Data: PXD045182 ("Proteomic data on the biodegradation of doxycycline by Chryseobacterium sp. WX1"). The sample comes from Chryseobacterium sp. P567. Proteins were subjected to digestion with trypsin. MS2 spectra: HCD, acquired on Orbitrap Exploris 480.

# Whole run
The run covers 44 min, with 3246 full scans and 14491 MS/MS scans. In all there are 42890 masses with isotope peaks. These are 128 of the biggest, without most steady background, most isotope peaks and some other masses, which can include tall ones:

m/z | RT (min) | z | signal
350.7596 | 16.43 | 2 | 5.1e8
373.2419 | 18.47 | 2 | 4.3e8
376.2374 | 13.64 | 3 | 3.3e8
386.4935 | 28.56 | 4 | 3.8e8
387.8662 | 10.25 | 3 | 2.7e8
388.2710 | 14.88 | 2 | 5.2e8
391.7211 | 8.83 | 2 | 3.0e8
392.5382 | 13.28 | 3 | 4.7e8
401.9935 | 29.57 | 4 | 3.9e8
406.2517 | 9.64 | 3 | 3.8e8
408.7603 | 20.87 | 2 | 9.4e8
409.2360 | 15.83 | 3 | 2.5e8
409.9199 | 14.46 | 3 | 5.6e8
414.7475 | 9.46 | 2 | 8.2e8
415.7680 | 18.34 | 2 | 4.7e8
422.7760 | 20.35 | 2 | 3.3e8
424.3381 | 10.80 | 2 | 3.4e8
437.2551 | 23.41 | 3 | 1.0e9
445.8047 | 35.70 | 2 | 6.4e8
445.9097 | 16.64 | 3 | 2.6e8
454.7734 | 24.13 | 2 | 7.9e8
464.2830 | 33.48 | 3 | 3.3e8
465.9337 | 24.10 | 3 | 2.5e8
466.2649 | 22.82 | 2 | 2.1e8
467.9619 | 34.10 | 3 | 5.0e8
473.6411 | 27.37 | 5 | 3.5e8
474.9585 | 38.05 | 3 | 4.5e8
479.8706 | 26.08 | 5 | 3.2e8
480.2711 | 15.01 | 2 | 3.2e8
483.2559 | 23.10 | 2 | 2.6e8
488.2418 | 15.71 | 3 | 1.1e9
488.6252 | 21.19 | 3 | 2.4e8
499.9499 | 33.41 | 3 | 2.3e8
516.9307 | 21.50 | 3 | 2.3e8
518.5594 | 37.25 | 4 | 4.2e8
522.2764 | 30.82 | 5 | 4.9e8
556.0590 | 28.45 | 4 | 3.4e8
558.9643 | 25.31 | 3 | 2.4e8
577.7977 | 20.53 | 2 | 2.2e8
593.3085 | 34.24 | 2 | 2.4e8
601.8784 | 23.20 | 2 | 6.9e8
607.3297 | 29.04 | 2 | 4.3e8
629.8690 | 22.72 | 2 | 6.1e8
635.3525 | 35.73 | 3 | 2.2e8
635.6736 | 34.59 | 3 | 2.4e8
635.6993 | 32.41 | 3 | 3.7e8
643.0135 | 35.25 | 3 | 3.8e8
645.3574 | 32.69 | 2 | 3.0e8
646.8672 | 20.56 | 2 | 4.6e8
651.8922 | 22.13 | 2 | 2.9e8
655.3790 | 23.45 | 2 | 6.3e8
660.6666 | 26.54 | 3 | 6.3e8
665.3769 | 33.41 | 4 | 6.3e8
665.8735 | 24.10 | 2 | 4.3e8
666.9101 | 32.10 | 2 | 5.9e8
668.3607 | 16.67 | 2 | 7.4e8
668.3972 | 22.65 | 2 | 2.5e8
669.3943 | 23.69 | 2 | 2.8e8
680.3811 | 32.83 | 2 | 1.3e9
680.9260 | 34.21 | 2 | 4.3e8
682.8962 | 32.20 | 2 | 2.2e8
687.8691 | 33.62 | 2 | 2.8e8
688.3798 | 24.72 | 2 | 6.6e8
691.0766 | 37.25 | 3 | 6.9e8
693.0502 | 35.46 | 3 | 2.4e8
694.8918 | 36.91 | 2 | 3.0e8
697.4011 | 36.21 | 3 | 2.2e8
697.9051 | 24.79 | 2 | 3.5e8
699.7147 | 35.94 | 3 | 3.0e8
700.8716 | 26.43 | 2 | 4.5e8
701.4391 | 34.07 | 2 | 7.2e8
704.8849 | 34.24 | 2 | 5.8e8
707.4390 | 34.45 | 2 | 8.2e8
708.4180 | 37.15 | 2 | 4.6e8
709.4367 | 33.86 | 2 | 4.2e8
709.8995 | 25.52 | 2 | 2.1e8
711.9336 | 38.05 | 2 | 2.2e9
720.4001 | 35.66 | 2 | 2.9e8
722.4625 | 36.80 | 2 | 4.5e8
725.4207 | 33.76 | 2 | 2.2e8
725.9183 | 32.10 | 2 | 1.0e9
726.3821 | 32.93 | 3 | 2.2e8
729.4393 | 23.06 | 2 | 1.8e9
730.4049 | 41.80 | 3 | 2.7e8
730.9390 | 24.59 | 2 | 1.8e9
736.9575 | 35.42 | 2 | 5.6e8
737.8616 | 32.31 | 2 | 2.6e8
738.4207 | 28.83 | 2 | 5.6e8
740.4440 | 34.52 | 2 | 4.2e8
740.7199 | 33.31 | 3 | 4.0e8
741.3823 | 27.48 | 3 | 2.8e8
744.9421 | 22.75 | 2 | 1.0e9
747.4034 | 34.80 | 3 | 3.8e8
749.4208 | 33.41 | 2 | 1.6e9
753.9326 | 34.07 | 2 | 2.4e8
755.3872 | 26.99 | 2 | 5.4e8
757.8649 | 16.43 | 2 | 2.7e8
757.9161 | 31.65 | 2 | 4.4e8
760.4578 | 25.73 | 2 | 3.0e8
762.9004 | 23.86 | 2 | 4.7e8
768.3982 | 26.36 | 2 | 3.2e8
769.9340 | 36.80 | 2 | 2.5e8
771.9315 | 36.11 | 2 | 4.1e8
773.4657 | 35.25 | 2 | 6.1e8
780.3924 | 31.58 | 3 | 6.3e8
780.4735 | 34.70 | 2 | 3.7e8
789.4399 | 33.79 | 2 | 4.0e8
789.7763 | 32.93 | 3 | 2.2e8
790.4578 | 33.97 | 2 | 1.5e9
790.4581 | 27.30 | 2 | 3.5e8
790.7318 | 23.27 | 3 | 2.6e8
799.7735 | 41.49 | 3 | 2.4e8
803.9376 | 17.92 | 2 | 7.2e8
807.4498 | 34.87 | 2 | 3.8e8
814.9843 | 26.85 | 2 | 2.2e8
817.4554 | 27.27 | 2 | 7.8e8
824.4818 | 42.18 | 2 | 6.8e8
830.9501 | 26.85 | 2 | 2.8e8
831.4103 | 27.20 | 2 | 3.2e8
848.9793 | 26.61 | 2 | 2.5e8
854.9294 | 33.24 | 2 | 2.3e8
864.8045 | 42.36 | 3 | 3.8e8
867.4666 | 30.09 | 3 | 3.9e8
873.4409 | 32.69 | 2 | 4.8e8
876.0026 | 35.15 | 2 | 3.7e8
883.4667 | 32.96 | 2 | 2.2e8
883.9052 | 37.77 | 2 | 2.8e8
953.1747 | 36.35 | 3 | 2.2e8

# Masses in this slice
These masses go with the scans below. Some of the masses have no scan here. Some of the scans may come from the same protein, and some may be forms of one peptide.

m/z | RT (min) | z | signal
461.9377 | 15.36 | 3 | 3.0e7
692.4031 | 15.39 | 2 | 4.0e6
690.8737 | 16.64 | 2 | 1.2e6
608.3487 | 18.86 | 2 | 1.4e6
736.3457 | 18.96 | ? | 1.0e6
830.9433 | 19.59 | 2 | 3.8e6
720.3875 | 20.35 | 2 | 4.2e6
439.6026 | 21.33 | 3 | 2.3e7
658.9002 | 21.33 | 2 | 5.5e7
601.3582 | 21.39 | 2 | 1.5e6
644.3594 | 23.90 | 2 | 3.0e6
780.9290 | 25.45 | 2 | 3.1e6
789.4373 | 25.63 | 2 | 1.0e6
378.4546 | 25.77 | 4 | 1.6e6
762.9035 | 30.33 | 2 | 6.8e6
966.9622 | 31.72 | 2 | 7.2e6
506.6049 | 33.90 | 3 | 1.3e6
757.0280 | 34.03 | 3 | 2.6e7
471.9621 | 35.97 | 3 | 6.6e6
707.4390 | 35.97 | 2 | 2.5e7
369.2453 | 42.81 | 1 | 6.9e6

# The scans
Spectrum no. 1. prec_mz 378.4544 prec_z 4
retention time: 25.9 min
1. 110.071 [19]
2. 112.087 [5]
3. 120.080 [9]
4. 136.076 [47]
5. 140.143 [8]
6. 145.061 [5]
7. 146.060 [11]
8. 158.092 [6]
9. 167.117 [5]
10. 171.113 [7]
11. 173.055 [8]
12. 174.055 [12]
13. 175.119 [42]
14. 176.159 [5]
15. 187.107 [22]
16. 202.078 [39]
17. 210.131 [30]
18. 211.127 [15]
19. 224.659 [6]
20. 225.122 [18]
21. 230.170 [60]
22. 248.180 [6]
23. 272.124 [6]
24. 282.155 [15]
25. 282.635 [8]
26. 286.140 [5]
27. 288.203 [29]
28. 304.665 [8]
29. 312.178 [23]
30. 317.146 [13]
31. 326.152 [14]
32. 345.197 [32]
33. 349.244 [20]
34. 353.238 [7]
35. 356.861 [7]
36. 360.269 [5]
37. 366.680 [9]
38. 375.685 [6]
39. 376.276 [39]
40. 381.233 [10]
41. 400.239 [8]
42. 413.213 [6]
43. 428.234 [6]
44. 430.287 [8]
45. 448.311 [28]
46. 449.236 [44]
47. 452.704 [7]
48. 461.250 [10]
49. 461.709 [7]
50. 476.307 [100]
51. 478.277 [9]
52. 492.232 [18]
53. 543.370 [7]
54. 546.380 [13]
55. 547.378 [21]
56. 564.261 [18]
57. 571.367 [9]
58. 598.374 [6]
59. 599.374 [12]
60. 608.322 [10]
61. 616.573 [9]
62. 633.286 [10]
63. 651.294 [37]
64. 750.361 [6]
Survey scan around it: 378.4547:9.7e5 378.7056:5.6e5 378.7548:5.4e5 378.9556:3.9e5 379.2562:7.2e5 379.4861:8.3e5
Peak annotations: 175.12 (y1 +R), 312.18 (y2 +H), 449.24 (y3 +H), 225.12 (y3^2+), 564.26 (y4 +N[+0.9840]), 282.64 (y4^2+), 651.29 (y5 +S), 326.15 (y5^2+), 750.36 (y6 +V), 375.69 (y6^2+), 461.71 (y8^2+ +GD), 476.31 (b2 +[+229.1629]-FV), 158.09 (y1-17), 633.29 (y5-18), 317.15 (y5-18^2+), 366.68 (y6-18^2+), 452.70 (y8-18^2+), 349.24 (a1), 448.31 (a2), 145.06 (internal GD-28), 171.11 (internal LG), 173.06 (internal GD), 187.11 (internal VS), 272.12 (internal GDV), 286.14 (internal LGD), 110.07 (imm H), 112.09 (imm R-17), 120.08 (imm F), 230.17 (whole tag)
Proposed sequence: [+229.1629]-FVLGDVSN[+0.9840]HHR
Chance of being right: 0.99

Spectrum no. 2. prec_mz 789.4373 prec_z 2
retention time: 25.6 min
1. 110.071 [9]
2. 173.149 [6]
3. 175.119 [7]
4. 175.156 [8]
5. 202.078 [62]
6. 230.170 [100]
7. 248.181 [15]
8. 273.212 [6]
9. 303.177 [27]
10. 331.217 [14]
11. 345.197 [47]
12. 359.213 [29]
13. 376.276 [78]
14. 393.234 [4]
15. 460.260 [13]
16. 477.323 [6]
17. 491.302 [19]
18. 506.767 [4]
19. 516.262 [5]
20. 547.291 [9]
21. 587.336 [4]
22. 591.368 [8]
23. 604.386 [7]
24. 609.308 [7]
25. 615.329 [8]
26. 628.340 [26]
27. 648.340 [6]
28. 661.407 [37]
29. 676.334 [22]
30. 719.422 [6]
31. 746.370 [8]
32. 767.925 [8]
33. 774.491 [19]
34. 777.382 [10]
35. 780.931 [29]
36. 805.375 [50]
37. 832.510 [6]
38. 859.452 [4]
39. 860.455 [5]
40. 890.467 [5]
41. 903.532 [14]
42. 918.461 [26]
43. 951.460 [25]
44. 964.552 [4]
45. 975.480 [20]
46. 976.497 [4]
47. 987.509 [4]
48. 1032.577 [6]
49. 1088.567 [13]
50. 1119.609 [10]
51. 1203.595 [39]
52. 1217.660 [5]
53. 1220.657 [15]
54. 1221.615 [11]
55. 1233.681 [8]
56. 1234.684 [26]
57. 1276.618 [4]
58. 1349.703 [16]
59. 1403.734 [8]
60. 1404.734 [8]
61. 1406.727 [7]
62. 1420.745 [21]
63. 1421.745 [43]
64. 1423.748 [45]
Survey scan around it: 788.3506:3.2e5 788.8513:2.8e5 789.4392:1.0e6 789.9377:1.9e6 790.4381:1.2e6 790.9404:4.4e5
Peak annotations: 376.28 (y1 +K[+229.1629]), 477.32 (y2 +T), 591.37 (y3 +N), 719.42 (y4 +Q), 832.51 (y5 +L), 1233.68 (y9), 345.20 (b1 +[+229.1629]-N[+0.9840]), 516.26 (b3 +GN), 615.33 (b4 +V), 746.37 (b5 +M), 859.45 (b6 +L), 987.51 (b7 +Q), 587.34 (a4), 780.93 (p-17^2+), 230.17 (whole tag)
Proposed sequence: [+229.1629]-N[+0.9840]GNVMLQNTK[+229.1629]
Chance of being right: 0.99

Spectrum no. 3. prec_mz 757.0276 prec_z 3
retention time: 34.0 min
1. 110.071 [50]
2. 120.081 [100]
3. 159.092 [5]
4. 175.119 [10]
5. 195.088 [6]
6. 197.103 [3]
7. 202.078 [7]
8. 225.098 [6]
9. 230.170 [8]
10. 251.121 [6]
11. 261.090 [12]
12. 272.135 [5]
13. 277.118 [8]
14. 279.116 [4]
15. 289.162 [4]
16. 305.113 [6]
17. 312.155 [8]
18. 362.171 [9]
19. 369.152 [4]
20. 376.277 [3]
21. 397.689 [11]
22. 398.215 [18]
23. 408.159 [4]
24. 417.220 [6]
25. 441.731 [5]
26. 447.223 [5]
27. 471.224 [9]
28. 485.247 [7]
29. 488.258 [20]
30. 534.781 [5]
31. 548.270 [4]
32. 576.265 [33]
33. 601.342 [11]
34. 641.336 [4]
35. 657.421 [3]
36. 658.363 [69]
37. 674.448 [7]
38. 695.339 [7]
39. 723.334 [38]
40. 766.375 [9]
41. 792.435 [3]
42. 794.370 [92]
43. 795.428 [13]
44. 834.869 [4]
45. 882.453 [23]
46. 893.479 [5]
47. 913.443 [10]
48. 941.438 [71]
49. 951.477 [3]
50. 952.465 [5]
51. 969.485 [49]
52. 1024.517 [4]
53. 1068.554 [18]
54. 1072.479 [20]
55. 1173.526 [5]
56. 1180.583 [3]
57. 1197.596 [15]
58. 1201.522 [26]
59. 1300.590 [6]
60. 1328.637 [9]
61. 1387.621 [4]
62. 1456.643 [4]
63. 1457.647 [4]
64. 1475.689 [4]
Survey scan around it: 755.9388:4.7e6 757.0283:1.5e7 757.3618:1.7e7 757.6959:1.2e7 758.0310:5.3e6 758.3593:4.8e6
Peak annotations: 175.12 (y1 +R), 289.16 (y2 +N), 417.22 (y3 +Q), 488.26 (y4 +A), 601.34 (y5 +I), 658.36 (y6 +G), 795.43 (y7 +H), 398.22 (y7^2+), 882.45 (y8 +S), 441.73 (y8^2+), 969.49 (y9 +S), 485.25 (y9^2+), 1068.55 (y10 +V), 534.78 (y10^2+), 1197.60 (y11 +E), 1328.64 (y12 +M), 447.22 (b2 +[+229.1629]-GC[+57.0215]), 576.27 (b3 +E), 723.33 (b4 +F), 794.37 (b5 +A), 941.44 (b6 +F), 1072.48 (b7 +M), 1201.52 (b8 +E), 1300.59 (b9 +V), 1387.62 (b10 +S), 834.87 (b13^2+ +SHG), 272.14 (y2-17), 641.34 (y6-17), 951.48 (y9-18), 952.47 (y9-17), 1456.64 (b11-18), 548.27 (a3), 695.34 (a4), 766.38 (a5), 913.44 (a6), 1173.53 (a8), 195.09 (internal HG), 197.10 (internal SH-28), 225.10 (internal SH), 251.12 (internal FM-28), 261.09 (internal ME), 277.12 (internal EF), 279.12 (internal FM), 369.15 (internal SSHG), 408.16 (internal FME), 110.07 (imm H), 120.08 (imm F), 230.17 (whole tag), 1457.65 (b11-18 isotope)
Proposed sequence: [+229.1629]-GC[+57.0215]EFAFMEVSSHGIAQNR
Chance of being right: 0.99

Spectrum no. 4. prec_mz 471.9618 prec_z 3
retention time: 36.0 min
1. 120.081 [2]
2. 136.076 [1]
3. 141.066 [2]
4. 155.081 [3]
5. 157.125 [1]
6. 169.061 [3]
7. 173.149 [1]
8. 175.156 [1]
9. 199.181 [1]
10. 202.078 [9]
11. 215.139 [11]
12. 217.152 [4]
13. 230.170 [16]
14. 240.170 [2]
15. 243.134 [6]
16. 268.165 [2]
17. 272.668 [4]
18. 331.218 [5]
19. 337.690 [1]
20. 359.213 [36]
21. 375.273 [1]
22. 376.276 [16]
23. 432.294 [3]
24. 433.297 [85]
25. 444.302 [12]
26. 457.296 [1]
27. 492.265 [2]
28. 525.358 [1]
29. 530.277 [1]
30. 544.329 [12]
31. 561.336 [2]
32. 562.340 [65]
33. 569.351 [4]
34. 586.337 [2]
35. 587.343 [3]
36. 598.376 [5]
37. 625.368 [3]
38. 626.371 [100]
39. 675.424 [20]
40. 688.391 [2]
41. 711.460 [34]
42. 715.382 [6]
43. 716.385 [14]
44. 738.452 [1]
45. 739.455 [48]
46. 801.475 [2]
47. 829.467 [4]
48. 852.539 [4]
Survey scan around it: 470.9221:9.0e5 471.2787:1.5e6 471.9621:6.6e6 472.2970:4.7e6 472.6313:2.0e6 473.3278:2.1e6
Peak annotations: 376.28 (y1 +K[+229.1629]), 433.30 (y2 +G), 217.15 (y2^2+), 562.34 (y3 +E), 675.42 (y4 +L), 359.21 (b1 +[+229.1629]-E), 569.35 (b3 +IP), 626.37 (b4 +G), 739.46 (b5 +I), 852.54 (b6 +L), 544.33 (y3-18), 272.67 (y3-18^2+), 331.22 (a1), 444.30 (a2), 598.38 (a4), 711.46 (a5), 155.08 (internal PG), 215.14 (internal LE-28), 243.13 (internal LE), 268.17 (internal IPG), 230.17 (whole tag)
Proposed sequence: [+229.1629]-EIPGILEGK[+229.1629]
Chance of being right: 0.99

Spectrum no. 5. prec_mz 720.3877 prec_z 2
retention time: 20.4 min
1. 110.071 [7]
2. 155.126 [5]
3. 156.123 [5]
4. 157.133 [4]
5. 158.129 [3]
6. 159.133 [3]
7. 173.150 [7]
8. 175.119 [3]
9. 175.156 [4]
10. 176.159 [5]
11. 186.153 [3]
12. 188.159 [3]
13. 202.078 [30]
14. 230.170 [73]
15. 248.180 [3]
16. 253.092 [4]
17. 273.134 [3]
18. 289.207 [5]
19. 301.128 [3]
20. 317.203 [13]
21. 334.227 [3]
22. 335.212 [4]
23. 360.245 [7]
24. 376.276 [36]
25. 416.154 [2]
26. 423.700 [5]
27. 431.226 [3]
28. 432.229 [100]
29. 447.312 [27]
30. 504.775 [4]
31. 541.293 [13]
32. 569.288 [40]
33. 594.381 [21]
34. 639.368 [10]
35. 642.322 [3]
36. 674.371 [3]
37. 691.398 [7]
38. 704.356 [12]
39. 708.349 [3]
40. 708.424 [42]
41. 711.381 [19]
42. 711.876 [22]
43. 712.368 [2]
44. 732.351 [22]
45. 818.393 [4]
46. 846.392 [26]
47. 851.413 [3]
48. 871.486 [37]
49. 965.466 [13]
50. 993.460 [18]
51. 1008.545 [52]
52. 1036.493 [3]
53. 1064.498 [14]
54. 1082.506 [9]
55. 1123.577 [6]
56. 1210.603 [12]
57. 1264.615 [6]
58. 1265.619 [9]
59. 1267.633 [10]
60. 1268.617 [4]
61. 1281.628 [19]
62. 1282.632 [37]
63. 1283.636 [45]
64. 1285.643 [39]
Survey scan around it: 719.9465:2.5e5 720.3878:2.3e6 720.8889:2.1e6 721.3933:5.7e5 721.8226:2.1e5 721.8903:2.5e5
Peak annotations: 376.28 (y1 +K[+229.1629]), 447.31 (y2 +A), 594.38 (y3 +F), 708.42 (y4 +N), 871.49 (y5 +Y), 1008.55 (y6 +H), 504.78 (y6^2+), 1123.58 (y7 +D), 317.20 (b1 +[+229.1629]-S), 432.23 (b2 +D), 569.29 (b3 +H), 732.35 (b4 +Y), 846.39 (b5 +N), 423.70 (b5^2+), 993.46 (b6 +F), 1064.50 (b7 +A), 691.40 (y4-17), 289.21 (a1), 541.29 (a3), 704.36 (a4), 818.39 (a5), 965.47 (a6), 711.38 (p-18^2+), 711.88 (p-17^2+), 253.09 (internal DH), 273.13 (internal HY-28), 301.13 (internal HY), 416.15 (internal DHY), 110.07 (imm H), 230.17 (whole tag)
Proposed sequence: [+229.1629]-SDHYNFAK[+229.1629]
Chance of being right: 0.99

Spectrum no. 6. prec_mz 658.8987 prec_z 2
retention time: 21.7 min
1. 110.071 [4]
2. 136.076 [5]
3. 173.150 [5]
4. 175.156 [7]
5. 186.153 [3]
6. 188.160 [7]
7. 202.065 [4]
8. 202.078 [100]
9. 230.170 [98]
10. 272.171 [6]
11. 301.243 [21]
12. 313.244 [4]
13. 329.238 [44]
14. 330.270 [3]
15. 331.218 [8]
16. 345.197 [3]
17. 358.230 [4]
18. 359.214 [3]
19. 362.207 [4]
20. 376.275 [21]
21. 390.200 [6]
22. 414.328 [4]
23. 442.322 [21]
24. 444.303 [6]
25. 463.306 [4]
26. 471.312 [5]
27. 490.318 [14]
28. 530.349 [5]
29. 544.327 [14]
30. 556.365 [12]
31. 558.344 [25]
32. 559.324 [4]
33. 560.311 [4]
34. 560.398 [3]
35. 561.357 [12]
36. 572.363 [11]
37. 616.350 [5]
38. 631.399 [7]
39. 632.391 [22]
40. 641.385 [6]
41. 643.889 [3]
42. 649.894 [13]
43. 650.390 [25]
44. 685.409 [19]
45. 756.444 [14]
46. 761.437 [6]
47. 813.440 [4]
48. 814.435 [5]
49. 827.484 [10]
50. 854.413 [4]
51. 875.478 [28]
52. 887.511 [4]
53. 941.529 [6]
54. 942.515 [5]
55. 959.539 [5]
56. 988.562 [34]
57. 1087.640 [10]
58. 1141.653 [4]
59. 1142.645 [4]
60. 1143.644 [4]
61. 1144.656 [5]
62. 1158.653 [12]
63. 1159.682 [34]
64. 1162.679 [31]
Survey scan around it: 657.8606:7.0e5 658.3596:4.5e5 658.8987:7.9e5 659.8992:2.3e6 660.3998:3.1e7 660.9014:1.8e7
Peak annotations: 376.28 (y1 +K[+229.1629]), 490.32 (y2 +N), 561.36 (y3 +A), 632.39 (y4 +A), 761.44 (y5 +E), 875.48 (y6 +N), 988.56 (y7 +I), 329.24 (b1 +[+229.1629]-V), 442.32 (b2 +I), 556.37 (b3 +N), 685.41 (b4 +E), 756.44 (b5 +A), 827.48 (b6 +A), 941.53 (b7 +N), 544.33 (y3-17), 301.24 (a1), 414.33 (a2), 649.89 (p-18^2+), 650.39 (p-17^2+), 230.17 (whole tag)
Proposed sequence: [+229.1629]-VINEAANK[+229.1629]
Chance of being right: 0.99

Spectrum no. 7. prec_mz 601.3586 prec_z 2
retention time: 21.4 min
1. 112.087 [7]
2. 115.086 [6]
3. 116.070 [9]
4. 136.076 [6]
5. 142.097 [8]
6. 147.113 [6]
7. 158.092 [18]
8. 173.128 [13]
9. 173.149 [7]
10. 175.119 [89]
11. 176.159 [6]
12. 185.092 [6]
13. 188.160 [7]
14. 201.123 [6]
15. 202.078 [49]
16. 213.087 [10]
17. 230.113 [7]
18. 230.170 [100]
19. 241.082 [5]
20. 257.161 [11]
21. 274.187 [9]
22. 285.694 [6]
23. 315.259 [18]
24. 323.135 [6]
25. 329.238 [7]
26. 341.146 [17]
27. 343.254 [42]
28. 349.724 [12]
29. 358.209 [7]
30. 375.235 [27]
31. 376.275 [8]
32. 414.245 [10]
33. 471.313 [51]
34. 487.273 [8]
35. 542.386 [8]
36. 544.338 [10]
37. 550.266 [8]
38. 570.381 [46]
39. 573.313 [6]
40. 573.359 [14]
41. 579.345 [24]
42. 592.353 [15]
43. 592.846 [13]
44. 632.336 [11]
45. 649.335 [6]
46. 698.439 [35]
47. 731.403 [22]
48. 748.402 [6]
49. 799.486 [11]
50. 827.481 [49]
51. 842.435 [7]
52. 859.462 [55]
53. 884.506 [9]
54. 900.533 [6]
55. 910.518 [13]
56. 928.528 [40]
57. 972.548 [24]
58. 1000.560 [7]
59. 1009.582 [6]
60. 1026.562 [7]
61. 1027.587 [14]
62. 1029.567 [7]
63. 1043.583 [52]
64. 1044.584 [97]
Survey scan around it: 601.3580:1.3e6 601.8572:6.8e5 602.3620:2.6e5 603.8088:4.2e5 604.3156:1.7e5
Peak annotations: 175.12 (y1 +R), 274.19 (y2 +V), 375.24 (y3 +T), 632.34 (y5 +QE), 731.40 (y6 +V), 859.46 (y7 +Q), 343.25 (b1 +[+229.1629]-L), 471.31 (b2 +Q), 570.38 (b3 +V), 698.44 (b4 +Q), 827.48 (b5 +E), 928.53 (b6 +T), 158.09 (y1-17), 257.16 (y2-17), 358.21 (y3-17), 842.44 (y7-17), 910.52 (b6-18), 1009.58 (b7-18), 315.26 (a1), 542.39 (a3), 799.49 (a5), 900.53 (a6), 592.35 (p-18^2+), 592.85 (p-17^2+), 173.13 (internal TV-28), 201.12 (internal TV), 112.09 (imm R-17), 230.17 (whole tag)
Proposed sequence: [+229.1629]-LQVQETVR
Chance of being right: 0.99

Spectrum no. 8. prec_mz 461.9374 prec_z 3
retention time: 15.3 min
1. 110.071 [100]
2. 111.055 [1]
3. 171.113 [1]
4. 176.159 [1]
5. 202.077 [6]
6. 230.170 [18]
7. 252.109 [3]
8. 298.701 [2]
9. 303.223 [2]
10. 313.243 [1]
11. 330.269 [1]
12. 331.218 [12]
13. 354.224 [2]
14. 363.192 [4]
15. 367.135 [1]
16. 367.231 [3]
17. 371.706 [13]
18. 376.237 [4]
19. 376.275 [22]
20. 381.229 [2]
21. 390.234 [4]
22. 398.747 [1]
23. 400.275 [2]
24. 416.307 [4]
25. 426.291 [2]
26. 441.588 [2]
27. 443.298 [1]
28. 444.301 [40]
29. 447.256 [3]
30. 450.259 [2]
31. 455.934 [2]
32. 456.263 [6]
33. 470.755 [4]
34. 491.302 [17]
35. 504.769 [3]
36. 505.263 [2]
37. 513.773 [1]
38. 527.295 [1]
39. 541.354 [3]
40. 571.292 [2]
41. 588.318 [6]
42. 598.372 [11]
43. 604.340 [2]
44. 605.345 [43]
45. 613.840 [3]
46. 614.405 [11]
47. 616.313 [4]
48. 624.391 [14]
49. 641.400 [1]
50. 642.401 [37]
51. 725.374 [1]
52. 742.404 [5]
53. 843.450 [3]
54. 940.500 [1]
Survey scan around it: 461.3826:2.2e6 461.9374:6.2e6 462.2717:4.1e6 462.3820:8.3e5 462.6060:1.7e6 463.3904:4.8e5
Peak annotations: 376.28 (y1 +K[+229.1629]), 491.30 (y2 +D), 605.35 (y3 +N), 742.40 (y4 +H), 371.71 (y4^2+), 843.45 (y5 +T), 940.50 (y6 +P), 470.76 (y6^2+), 527.30 (y7^2+ +L), 331.22 (b1 +[+229.1629]-T), 444.30 (b2 +L), 541.35 (b3 +P), 642.40 (b4 +T), 390.23 (b5^2+ +H), 447.26 (b6^2+ +N), 504.77 (b7^2+ +D), 588.32 (y3-17), 725.37 (y4-17), 363.19 (y4-17^2+), 426.29 (b2-18), 624.39 (b4-18), 381.23 (b5-18^2+), 303.22 (a1), 416.31 (a2), 614.41 (a4), 455.93 (p-18^3+), 456.26 (p-17^3+), 252.11 (internal HN), 367.14 (internal HND), 110.07 (imm H), 230.17 (whole tag)
Proposed sequence: [+229.1629]-TLPTHNDK[+229.1629]
Chance of being right: 0.99

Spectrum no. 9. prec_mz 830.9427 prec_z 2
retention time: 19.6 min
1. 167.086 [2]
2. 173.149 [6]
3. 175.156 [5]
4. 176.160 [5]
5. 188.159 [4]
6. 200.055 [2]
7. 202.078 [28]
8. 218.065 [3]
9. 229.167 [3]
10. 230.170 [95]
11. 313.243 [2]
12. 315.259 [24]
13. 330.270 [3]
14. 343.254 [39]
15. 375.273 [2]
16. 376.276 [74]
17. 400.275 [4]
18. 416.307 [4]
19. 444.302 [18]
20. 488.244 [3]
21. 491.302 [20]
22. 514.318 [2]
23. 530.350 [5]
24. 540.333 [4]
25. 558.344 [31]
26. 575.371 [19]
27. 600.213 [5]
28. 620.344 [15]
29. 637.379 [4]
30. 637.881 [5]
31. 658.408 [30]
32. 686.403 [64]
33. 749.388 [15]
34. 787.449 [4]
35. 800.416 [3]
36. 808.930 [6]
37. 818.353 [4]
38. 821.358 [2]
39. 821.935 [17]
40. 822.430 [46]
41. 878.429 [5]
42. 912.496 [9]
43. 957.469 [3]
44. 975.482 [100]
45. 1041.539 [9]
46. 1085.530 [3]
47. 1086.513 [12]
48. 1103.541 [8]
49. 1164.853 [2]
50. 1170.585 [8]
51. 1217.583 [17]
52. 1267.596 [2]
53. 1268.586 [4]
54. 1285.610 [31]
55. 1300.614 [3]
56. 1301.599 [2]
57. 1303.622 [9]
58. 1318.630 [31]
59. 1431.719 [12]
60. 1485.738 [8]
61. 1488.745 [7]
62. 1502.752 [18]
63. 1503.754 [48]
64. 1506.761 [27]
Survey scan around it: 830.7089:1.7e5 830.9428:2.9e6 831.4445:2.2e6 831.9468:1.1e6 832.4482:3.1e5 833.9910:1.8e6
Peak annotations: 376.28 (y1 +K[+229.1629]), 491.30 (y2 +D), 620.34 (y3 +E), 749.39 (y4 +E), 878.43 (y5 +E), 975.48 (y6 +P), 488.24 (y6^2+), 1103.54 (y7 +Q), 1217.58 (y8 +N), 1318.63 (y9 +T), 343.25 (b1 +[+229.1629]-L), 444.30 (b2 +T), 558.34 (b3 +N), 686.40 (b4 +Q), 912.50 (b6 +PE), 1041.54 (b7 +E), 1170.59 (b8 +E), 1285.61 (b9 +D), 957.47 (y6-18), 1085.53 (y7-18), 1086.51 (y7-17), 1300.61 (y9-18), 1301.60 (y9-17), 540.33 (b3-18), 1267.60 (b9-18), 1268.59 (b9-17), 315.26 (a1), 416.31 (a2), 530.35 (a3), 658.41 (a4), 821.94 (p-18^2+), 822.43 (p-17^2+), 600.21 (internal PEEED), 230.17 (whole tag)
Proposed sequence: [+229.1629]-LTNQPEEEDK[+229.1629]
Chance of being right: 0.99

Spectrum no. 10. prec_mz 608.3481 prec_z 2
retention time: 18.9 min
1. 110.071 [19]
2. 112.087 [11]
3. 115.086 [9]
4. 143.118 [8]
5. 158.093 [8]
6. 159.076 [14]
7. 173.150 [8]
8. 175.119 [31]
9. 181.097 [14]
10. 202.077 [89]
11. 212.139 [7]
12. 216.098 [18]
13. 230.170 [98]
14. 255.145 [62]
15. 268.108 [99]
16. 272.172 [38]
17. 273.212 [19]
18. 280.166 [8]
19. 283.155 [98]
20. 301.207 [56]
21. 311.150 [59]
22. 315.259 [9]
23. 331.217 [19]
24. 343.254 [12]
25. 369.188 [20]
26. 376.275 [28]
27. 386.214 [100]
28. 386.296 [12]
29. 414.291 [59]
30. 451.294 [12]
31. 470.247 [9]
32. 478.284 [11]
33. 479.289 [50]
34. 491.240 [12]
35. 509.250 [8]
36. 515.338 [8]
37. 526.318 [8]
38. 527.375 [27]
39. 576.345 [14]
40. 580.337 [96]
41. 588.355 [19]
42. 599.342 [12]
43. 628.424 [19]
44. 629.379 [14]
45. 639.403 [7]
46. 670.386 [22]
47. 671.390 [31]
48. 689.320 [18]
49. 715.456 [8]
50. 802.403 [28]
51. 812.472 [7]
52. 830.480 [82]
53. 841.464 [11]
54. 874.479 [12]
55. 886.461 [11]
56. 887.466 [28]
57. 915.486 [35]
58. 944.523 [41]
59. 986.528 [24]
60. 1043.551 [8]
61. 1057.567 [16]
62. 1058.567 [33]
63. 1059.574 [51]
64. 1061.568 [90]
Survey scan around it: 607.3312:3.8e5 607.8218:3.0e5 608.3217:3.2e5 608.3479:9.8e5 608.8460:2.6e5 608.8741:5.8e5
Peak annotations: 175.12 (y1 +R), 272.17 (y2 +P), 386.21 (y3 +N), 689.32 (y6 +TSD), 802.40 (y7 +I), 915.49 (y8 +I), 301.21 (b1 +[+229.1629]-A), 414.29 (b2 +I), 527.38 (b3 +I), 628.42 (b4 +T), 715.46 (b5 +S), 830.48 (b6 +D), 944.52 (b7 +N), 158.09 (y1-17), 255.15 (y2-17), 369.19 (y3-17), 812.47 (b6-18), 273.21 (a1), 386.30 (a2), 599.34 (p-18^2+), 112.09 (imm R-17), 230.17 (whole tag)
Proposed sequence: [+229.1629]-AIITSDNPR
Chance of being right: 0.99

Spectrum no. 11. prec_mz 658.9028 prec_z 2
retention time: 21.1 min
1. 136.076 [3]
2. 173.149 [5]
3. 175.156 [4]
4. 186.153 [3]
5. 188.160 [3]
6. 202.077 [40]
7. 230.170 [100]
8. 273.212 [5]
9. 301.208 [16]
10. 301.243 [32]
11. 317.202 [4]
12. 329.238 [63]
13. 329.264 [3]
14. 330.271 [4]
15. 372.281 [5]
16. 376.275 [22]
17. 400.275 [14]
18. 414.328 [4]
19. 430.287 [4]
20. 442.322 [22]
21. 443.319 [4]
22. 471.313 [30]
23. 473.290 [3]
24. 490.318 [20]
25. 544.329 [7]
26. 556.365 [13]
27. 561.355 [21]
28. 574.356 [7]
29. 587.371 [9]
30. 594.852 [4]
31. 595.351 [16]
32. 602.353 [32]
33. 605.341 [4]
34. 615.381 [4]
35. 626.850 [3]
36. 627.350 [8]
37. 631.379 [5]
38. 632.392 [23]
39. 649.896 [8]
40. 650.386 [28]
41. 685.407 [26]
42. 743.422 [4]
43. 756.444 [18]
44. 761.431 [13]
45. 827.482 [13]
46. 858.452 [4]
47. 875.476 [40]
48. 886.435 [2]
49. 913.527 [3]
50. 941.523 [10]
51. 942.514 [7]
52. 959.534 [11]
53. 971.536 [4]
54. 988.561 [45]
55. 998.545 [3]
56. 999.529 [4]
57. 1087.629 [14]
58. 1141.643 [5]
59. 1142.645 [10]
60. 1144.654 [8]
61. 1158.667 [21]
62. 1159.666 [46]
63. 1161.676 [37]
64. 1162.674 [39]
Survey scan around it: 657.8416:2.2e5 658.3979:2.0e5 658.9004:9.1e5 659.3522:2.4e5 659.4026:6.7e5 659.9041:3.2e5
The same precursor as scan 6. The peaks in common include scan 6's b7, y1, y2, y3, y4, y5, y6 and y7.
Peak annotations: 376.28 (y1 +K[+229.1629]), 490.32 (y2 +N), 561.36 (y3 +A), 632.39 (y4 +A), 761.43 (y5 +E), 875.48 (y6 +N), 988.56 (y7 +I), 329.24 (b1 +[+229.1629]-V), 442.32 (b2 +I), 556.37 (b3 +N), 685.41 (b4 +E), 756.44 (b5 +A), 827.48 (b6 +A), 941.52 (b7 +N), 473.29 (y2-17), 544.33 (y3-17), 743.42 (y5-18), 858.45 (y6-17), 971.54 (y7-17), 301.24 (a1), 414.33 (a2), 913.53 (a7), 649.90 (p-18^2+), 650.39 (p-17^2+), 230.17 (whole tag)
Proposed sequence: [+229.1629]-VINEAANK[+229.1629]
Chance of being right: 0.99

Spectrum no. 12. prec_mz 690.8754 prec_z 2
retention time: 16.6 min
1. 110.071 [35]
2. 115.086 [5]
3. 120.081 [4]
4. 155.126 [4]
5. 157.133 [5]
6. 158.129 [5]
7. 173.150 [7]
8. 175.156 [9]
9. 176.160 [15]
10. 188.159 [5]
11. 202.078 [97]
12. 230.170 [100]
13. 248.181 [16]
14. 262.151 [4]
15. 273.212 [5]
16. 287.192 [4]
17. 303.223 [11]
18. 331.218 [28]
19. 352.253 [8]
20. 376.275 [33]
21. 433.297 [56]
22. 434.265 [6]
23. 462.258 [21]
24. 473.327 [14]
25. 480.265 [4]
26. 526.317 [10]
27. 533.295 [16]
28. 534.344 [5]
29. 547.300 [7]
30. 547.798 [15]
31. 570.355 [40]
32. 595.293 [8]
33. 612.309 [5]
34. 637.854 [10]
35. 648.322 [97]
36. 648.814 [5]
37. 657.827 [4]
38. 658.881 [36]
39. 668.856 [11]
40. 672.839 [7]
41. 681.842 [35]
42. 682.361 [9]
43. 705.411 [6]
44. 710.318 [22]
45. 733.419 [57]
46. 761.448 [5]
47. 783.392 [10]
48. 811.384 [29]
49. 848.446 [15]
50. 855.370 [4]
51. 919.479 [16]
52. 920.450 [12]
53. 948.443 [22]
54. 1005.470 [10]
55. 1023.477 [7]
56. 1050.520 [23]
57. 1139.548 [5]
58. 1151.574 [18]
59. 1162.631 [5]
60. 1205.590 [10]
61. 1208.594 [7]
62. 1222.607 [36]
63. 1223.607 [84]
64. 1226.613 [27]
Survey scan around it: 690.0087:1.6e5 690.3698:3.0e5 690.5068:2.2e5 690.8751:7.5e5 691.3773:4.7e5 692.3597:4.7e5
Peak annotations: 376.28 (y1 +K[+229.1629]), 433.30 (y2 +G), 570.36 (y3 +H), 733.42 (y4 +Y), 848.45 (y5 +D), 919.48 (y6 +A), 1050.52 (y7 +M), 331.22 (b1 +[+229.1629]-T), 462.26 (b2 +M), 533.30 (b3 +A), 648.32 (b4 +D), 811.38 (b5 +Y), 948.44 (b6 +H), 1005.47 (b7 +G), 303.22 (a1), 434.27 (a2), 783.39 (a5), 920.45 (a6), 682.36 (p-17^2+), 110.07 (imm H), 230.17 (whole tag)
Proposed sequence: [+229.1629]-TMADYHGK[+229.1629]
Chance of being right: 0.90

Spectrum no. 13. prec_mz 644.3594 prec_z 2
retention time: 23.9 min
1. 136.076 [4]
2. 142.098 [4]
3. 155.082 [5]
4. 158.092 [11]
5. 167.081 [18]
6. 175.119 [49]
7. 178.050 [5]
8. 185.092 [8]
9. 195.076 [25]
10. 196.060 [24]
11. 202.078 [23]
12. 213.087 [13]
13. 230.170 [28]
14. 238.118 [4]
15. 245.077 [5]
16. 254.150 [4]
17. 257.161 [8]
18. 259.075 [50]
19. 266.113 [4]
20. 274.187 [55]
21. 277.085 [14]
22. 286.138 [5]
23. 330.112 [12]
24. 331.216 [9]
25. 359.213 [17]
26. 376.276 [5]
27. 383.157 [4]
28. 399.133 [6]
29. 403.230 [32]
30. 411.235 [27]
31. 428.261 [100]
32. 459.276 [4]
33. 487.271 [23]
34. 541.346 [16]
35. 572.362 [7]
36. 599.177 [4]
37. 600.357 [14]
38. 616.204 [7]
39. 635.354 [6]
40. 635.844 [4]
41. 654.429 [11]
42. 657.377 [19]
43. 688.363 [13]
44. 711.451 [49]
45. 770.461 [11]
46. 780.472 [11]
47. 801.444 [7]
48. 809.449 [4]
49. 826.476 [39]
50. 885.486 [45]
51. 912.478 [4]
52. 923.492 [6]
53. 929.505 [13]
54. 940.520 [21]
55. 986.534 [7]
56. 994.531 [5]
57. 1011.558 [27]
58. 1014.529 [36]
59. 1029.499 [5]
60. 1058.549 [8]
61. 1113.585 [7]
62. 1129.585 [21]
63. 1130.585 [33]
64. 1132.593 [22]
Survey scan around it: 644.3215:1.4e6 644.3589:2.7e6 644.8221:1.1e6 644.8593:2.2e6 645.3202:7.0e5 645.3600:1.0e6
Peak annotations: 175.12 (y1 +R), 274.19 (y2 +V), 403.23 (y3 +E), 688.36 (y6 +GID), 801.44 (y7 +I), 929.51 (y8 +Q), 359.21 (b1 +[+229.1629]-E), 487.27 (b2 +Q), 600.36 (b3 +I), 657.38 (b4 +G), 770.46 (b5 +I), 885.49 (b6 +D), 1014.53 (b7 +E), 158.09 (y1-17), 257.16 (y2-17), 912.48 (y8-17), 331.22 (a1), 459.28 (a2), 572.36 (a3), 986.53 (a7), 635.35 (p-18^2+), 635.84 (p-17^2+), 286.14 (internal GID), 230.17 (whole tag)
Proposed sequence: [+229.1629]-EQIGIDEVR
Chance of being right: 0.99

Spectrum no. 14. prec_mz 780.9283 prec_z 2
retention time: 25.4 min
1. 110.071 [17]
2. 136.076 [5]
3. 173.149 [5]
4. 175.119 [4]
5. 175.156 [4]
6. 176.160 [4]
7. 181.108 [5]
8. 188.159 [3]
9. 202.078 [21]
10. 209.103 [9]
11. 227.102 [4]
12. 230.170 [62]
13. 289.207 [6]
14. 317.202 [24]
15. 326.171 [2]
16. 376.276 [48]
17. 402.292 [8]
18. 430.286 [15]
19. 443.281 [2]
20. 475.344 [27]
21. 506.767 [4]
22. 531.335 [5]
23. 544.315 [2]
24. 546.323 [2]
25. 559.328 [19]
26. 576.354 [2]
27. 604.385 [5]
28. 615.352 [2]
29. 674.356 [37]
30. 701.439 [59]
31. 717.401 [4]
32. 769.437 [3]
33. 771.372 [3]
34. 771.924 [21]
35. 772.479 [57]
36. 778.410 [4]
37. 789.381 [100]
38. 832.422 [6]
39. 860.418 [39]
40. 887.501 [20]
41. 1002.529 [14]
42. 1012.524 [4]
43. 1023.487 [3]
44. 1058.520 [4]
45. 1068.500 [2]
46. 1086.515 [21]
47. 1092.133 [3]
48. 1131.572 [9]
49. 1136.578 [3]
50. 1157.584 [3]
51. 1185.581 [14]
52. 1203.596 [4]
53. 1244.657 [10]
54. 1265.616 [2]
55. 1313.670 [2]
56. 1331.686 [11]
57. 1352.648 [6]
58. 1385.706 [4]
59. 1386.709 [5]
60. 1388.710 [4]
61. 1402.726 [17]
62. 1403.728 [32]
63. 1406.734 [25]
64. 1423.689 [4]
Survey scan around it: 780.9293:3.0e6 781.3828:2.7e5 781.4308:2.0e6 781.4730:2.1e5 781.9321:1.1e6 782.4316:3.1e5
Peak annotations: 376.28 (y1 +K[+229.1629]), 475.34 (y2 +V), 604.39 (y3 +E), 701.44 (y4 +P), 772.48 (y5 +A), 887.50 (y6 +D), 1002.53 (y7 +D), 1131.57 (y8 +E), 1244.66 (y9 +L), 317.20 (b1 +[+229.1629]-S), 430.29 (b2 +L), 559.33 (b3 +E), 674.36 (b4 +D), 789.38 (b5 +D), 860.42 (b6 +A), 1086.52 (b8 +PE), 1185.58 (b9 +V), 771.37 (b5-18), 1068.50 (b8-18), 289.21 (a1), 402.29 (a2), 531.34 (a3), 832.42 (a6), 1058.52 (a8), 1157.58 (a9), 771.92 (p-18^2+), 227.10 (internal PE), 326.17 (internal PEV), 230.17 (whole tag)
Proposed sequence: [+229.1629]-SLEDDAPEVK[+229.1629]
Chance of being right: 0.99

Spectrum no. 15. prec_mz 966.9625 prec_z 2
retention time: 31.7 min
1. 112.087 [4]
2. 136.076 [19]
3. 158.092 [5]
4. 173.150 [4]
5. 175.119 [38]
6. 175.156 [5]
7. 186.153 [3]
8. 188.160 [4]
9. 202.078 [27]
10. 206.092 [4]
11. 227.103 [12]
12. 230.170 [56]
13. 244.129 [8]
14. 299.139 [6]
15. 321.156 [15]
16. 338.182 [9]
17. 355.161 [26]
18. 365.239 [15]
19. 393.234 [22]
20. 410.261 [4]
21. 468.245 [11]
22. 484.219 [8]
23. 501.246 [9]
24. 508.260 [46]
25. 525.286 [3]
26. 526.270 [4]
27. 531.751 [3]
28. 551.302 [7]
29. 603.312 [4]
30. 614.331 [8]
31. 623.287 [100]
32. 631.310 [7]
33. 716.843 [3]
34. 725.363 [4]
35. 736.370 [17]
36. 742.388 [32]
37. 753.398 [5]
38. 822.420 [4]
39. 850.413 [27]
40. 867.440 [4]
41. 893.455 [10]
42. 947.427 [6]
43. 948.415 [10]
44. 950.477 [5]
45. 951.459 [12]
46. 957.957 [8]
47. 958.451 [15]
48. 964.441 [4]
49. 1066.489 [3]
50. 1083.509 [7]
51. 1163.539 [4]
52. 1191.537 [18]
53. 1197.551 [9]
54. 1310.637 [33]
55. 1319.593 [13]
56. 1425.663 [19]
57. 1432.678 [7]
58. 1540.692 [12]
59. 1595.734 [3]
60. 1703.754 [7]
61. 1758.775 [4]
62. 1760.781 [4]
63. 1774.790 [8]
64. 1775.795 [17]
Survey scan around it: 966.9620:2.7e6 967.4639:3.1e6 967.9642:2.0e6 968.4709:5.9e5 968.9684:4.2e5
Peak annotations: 175.12 (y1 +R), 338.18 (y2 +Y), 501.25 (y3 +Y), 614.33 (y4 +L), 742.39 (y5 +Q), 1083.51 (y8 +DPE), 1197.55 (y9 +N), 1310.64 (y10 +L), 1425.66 (y11 +D), 1540.69 (y12 +D), 393.23 (b1 +[+229.1629]-Y), 508.26 (b2 +D), 623.29 (b3 +D), 736.37 (b4 +L), 850.41 (b5 +N), 1191.54 (b8 +DPE), 1319.59 (b9 +Q), 1432.68 (b10 +L), 1595.73 (b11 +Y), 158.09 (y1-17), 321.16 (y2-17), 484.22 (y3-17), 725.36 (y5-17), 950.48 (y7-18), 951.46 (y7-17), 1066.49 (y8-17), 947.43 (b6-18), 948.42 (b6-17), 365.24 (a1), 822.42 (a5), 1163.54 (a8), 957.96 (p-18^2+), 958.45 (p-17^2+), 227.10 (internal PE), 355.16 (internal PEQ), 468.25 (internal PEQL), 631.31 (internal PEQLY), 112.09 (imm R-17), 136.08 (imm Y), 230.17 (whole tag)
Proposed sequence: [+229.1629]-YDDLNDPEQLYYR
Chance of being right: 0.99

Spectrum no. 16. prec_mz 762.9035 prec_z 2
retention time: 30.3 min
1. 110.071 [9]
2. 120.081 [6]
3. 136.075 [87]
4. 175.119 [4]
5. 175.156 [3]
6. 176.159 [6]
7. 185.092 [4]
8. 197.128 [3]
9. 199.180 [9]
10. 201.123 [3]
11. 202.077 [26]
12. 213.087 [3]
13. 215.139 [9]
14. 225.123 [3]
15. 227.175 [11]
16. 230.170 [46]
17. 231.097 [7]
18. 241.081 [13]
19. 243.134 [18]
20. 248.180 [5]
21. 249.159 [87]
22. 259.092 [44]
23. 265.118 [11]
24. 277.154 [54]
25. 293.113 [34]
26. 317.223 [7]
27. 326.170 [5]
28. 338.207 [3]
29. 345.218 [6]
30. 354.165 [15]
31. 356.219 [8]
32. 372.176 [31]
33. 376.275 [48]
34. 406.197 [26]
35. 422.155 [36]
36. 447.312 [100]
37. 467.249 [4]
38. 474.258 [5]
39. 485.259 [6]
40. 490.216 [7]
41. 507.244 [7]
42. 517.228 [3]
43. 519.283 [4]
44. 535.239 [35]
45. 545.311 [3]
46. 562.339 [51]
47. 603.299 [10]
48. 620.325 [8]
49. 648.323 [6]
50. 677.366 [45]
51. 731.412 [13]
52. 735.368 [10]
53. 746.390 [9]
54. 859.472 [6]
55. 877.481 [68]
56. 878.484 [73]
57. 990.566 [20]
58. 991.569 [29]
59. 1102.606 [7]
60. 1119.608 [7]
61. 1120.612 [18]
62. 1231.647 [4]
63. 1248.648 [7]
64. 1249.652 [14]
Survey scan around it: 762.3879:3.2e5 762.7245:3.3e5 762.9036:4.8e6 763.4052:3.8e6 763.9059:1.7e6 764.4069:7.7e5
Peak annotations: 376.28 (y1 +K[+229.1629]), 447.31 (y2 +A), 562.34 (y3 +D), 677.37 (y4 +D), 877.48 (y6 +LS), 990.57 (y7 +L), 1119.61 (y8 +E), 1248.65 (y9 +E), 277.15 (b2 +LY), 406.20 (b3 +E), 535.24 (b4 +E), 648.32 (b5 +L), 545.31 (y3-17), 746.39 (y5-18), 859.47 (y6-18), 517.23 (b4-18), 249.16 (a2), 507.24 (a4), 620.33 (a5), 199.18 (internal LL-28), 201.12 (internal LS), 215.14 (internal EL-28), 225.12 (internal EL-18), 227.18 (internal LL), 231.10 (internal EE-28), 241.08 (internal EE-18), 243.13 (internal EL), 259.09 (internal EE), 265.12 (internal YE-28), 293.11 (internal YE), 338.21 (internal ELL-18), 354.17 (internal EEL-18), 356.22 (internal ELL), 372.18 (internal EEL), 422.16 (internal YEE), 485.26 (internal EELL), 136.08 (imm Y), 230.17 (whole tag), 878.48 (y6 isotope)
Proposed sequence: LYEELLSDDAK[+229.1629]
Chance of being right: 0.99

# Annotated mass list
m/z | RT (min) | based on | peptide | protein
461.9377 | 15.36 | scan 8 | [+229.1629]-TLPTHNDK[+229.1629] | Polysaccharide biosynthesis protein (A0A411DJQ9)
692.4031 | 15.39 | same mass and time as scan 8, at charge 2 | [+229.1629]-TLPTHNDK[+229.1629] | Polysaccharide biosynthesis protein (A0A411DJQ9)
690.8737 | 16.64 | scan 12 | [+229.1629]-TMADYHGK[+229.1629] | murE
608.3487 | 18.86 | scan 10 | [+229.1629]-AIITSDNPR | murE
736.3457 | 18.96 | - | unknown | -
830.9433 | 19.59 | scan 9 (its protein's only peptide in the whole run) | [+229.1629]-LTNQPEEEDK[+229.1629] | LUD domain-containing protein (A0A411DRC5) (rests on one peptide)
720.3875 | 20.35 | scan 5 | [+229.1629]-SDHYNFAK[+229.1629] | M28 family peptidase (A0A411DTE9)
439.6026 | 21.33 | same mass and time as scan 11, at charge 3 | [+229.1629]-VINEAANK[+229.1629] | M28 family peptidase (A0A411DTE9)
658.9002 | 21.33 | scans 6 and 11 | [+229.1629]-VINEAANK[+229.1629] | M28 family peptidase (A0A411DTE9)
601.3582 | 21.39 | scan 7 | [+229.1629]-LQVQETVR | feoB
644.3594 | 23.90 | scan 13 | [+229.1629]-EQIGIDEVR | feoB
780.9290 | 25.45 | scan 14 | [+229.1629]-SLEDDAPEVK[+229.1629] | feoB
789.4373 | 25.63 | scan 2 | [+229.1629]-N[+0.9840]GNVMLQNTK[+229.1629] | murE
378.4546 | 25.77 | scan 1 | [+229.1629]-FVLGDVSN[+0.9840]HHR | Polysaccharide biosynthesis protein (A0A411DJQ9)
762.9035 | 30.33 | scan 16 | LYEELLSDDAK[+229.1629] | Polysaccharide biosynthesis protein (A0A411DJQ9)
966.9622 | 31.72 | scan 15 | [+229.1629]-YDDLNDPEQLYYR | M28 family peptidase (A0A411DTE9)
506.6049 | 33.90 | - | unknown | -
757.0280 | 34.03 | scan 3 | [+229.1629]-GC[+57.0215]EFAFMEVSSHGIAQNR | murE
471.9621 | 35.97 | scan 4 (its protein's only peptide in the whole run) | [+229.1629]-EIPGILEGK[+229.1629] | hppA (rests on one peptide)
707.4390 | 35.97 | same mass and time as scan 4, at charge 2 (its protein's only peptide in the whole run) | [+229.1629]-EIPGILEGK[+229.1629] | hppA (rests on one peptide)
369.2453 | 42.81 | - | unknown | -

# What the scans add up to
- Scans 1, 8 and 16: 3 peptides of Polysaccharide biosynthesis protein (EU348_05115, A0A411DJQ9, Chryseobacterium indologenes). These scans cover residues 359-369 and 568-586 of its 642 residues.
- Scans 2, 3, 10 and 12: 4 peptides of UDP-N-acetylmuramoyl-L-alanyl-D-glutamate--2,6-diaminopimelate ligase (murE, A0A411DSB2, Chryseobacterium indologenes). These scans cover residues 171-188, 241-250, 260-267 and 397-405 of its 486 residues.
- Scans 5, 6, 11 and 15: 3 peptides of M28 family peptidase (EU348_21680, A0A411DTE9, Chryseobacterium indologenes). These scans cover residues 251-258 and 269-289 of its 346 residues.
- Scans 7, 13 and 14: 3 peptides of Ferrous iron transport protein B (feoB, A0A411DSB6, Chryseobacterium indologenes). These scans cover residues 153-161, 235-242 and 593-602 of its 677 residues.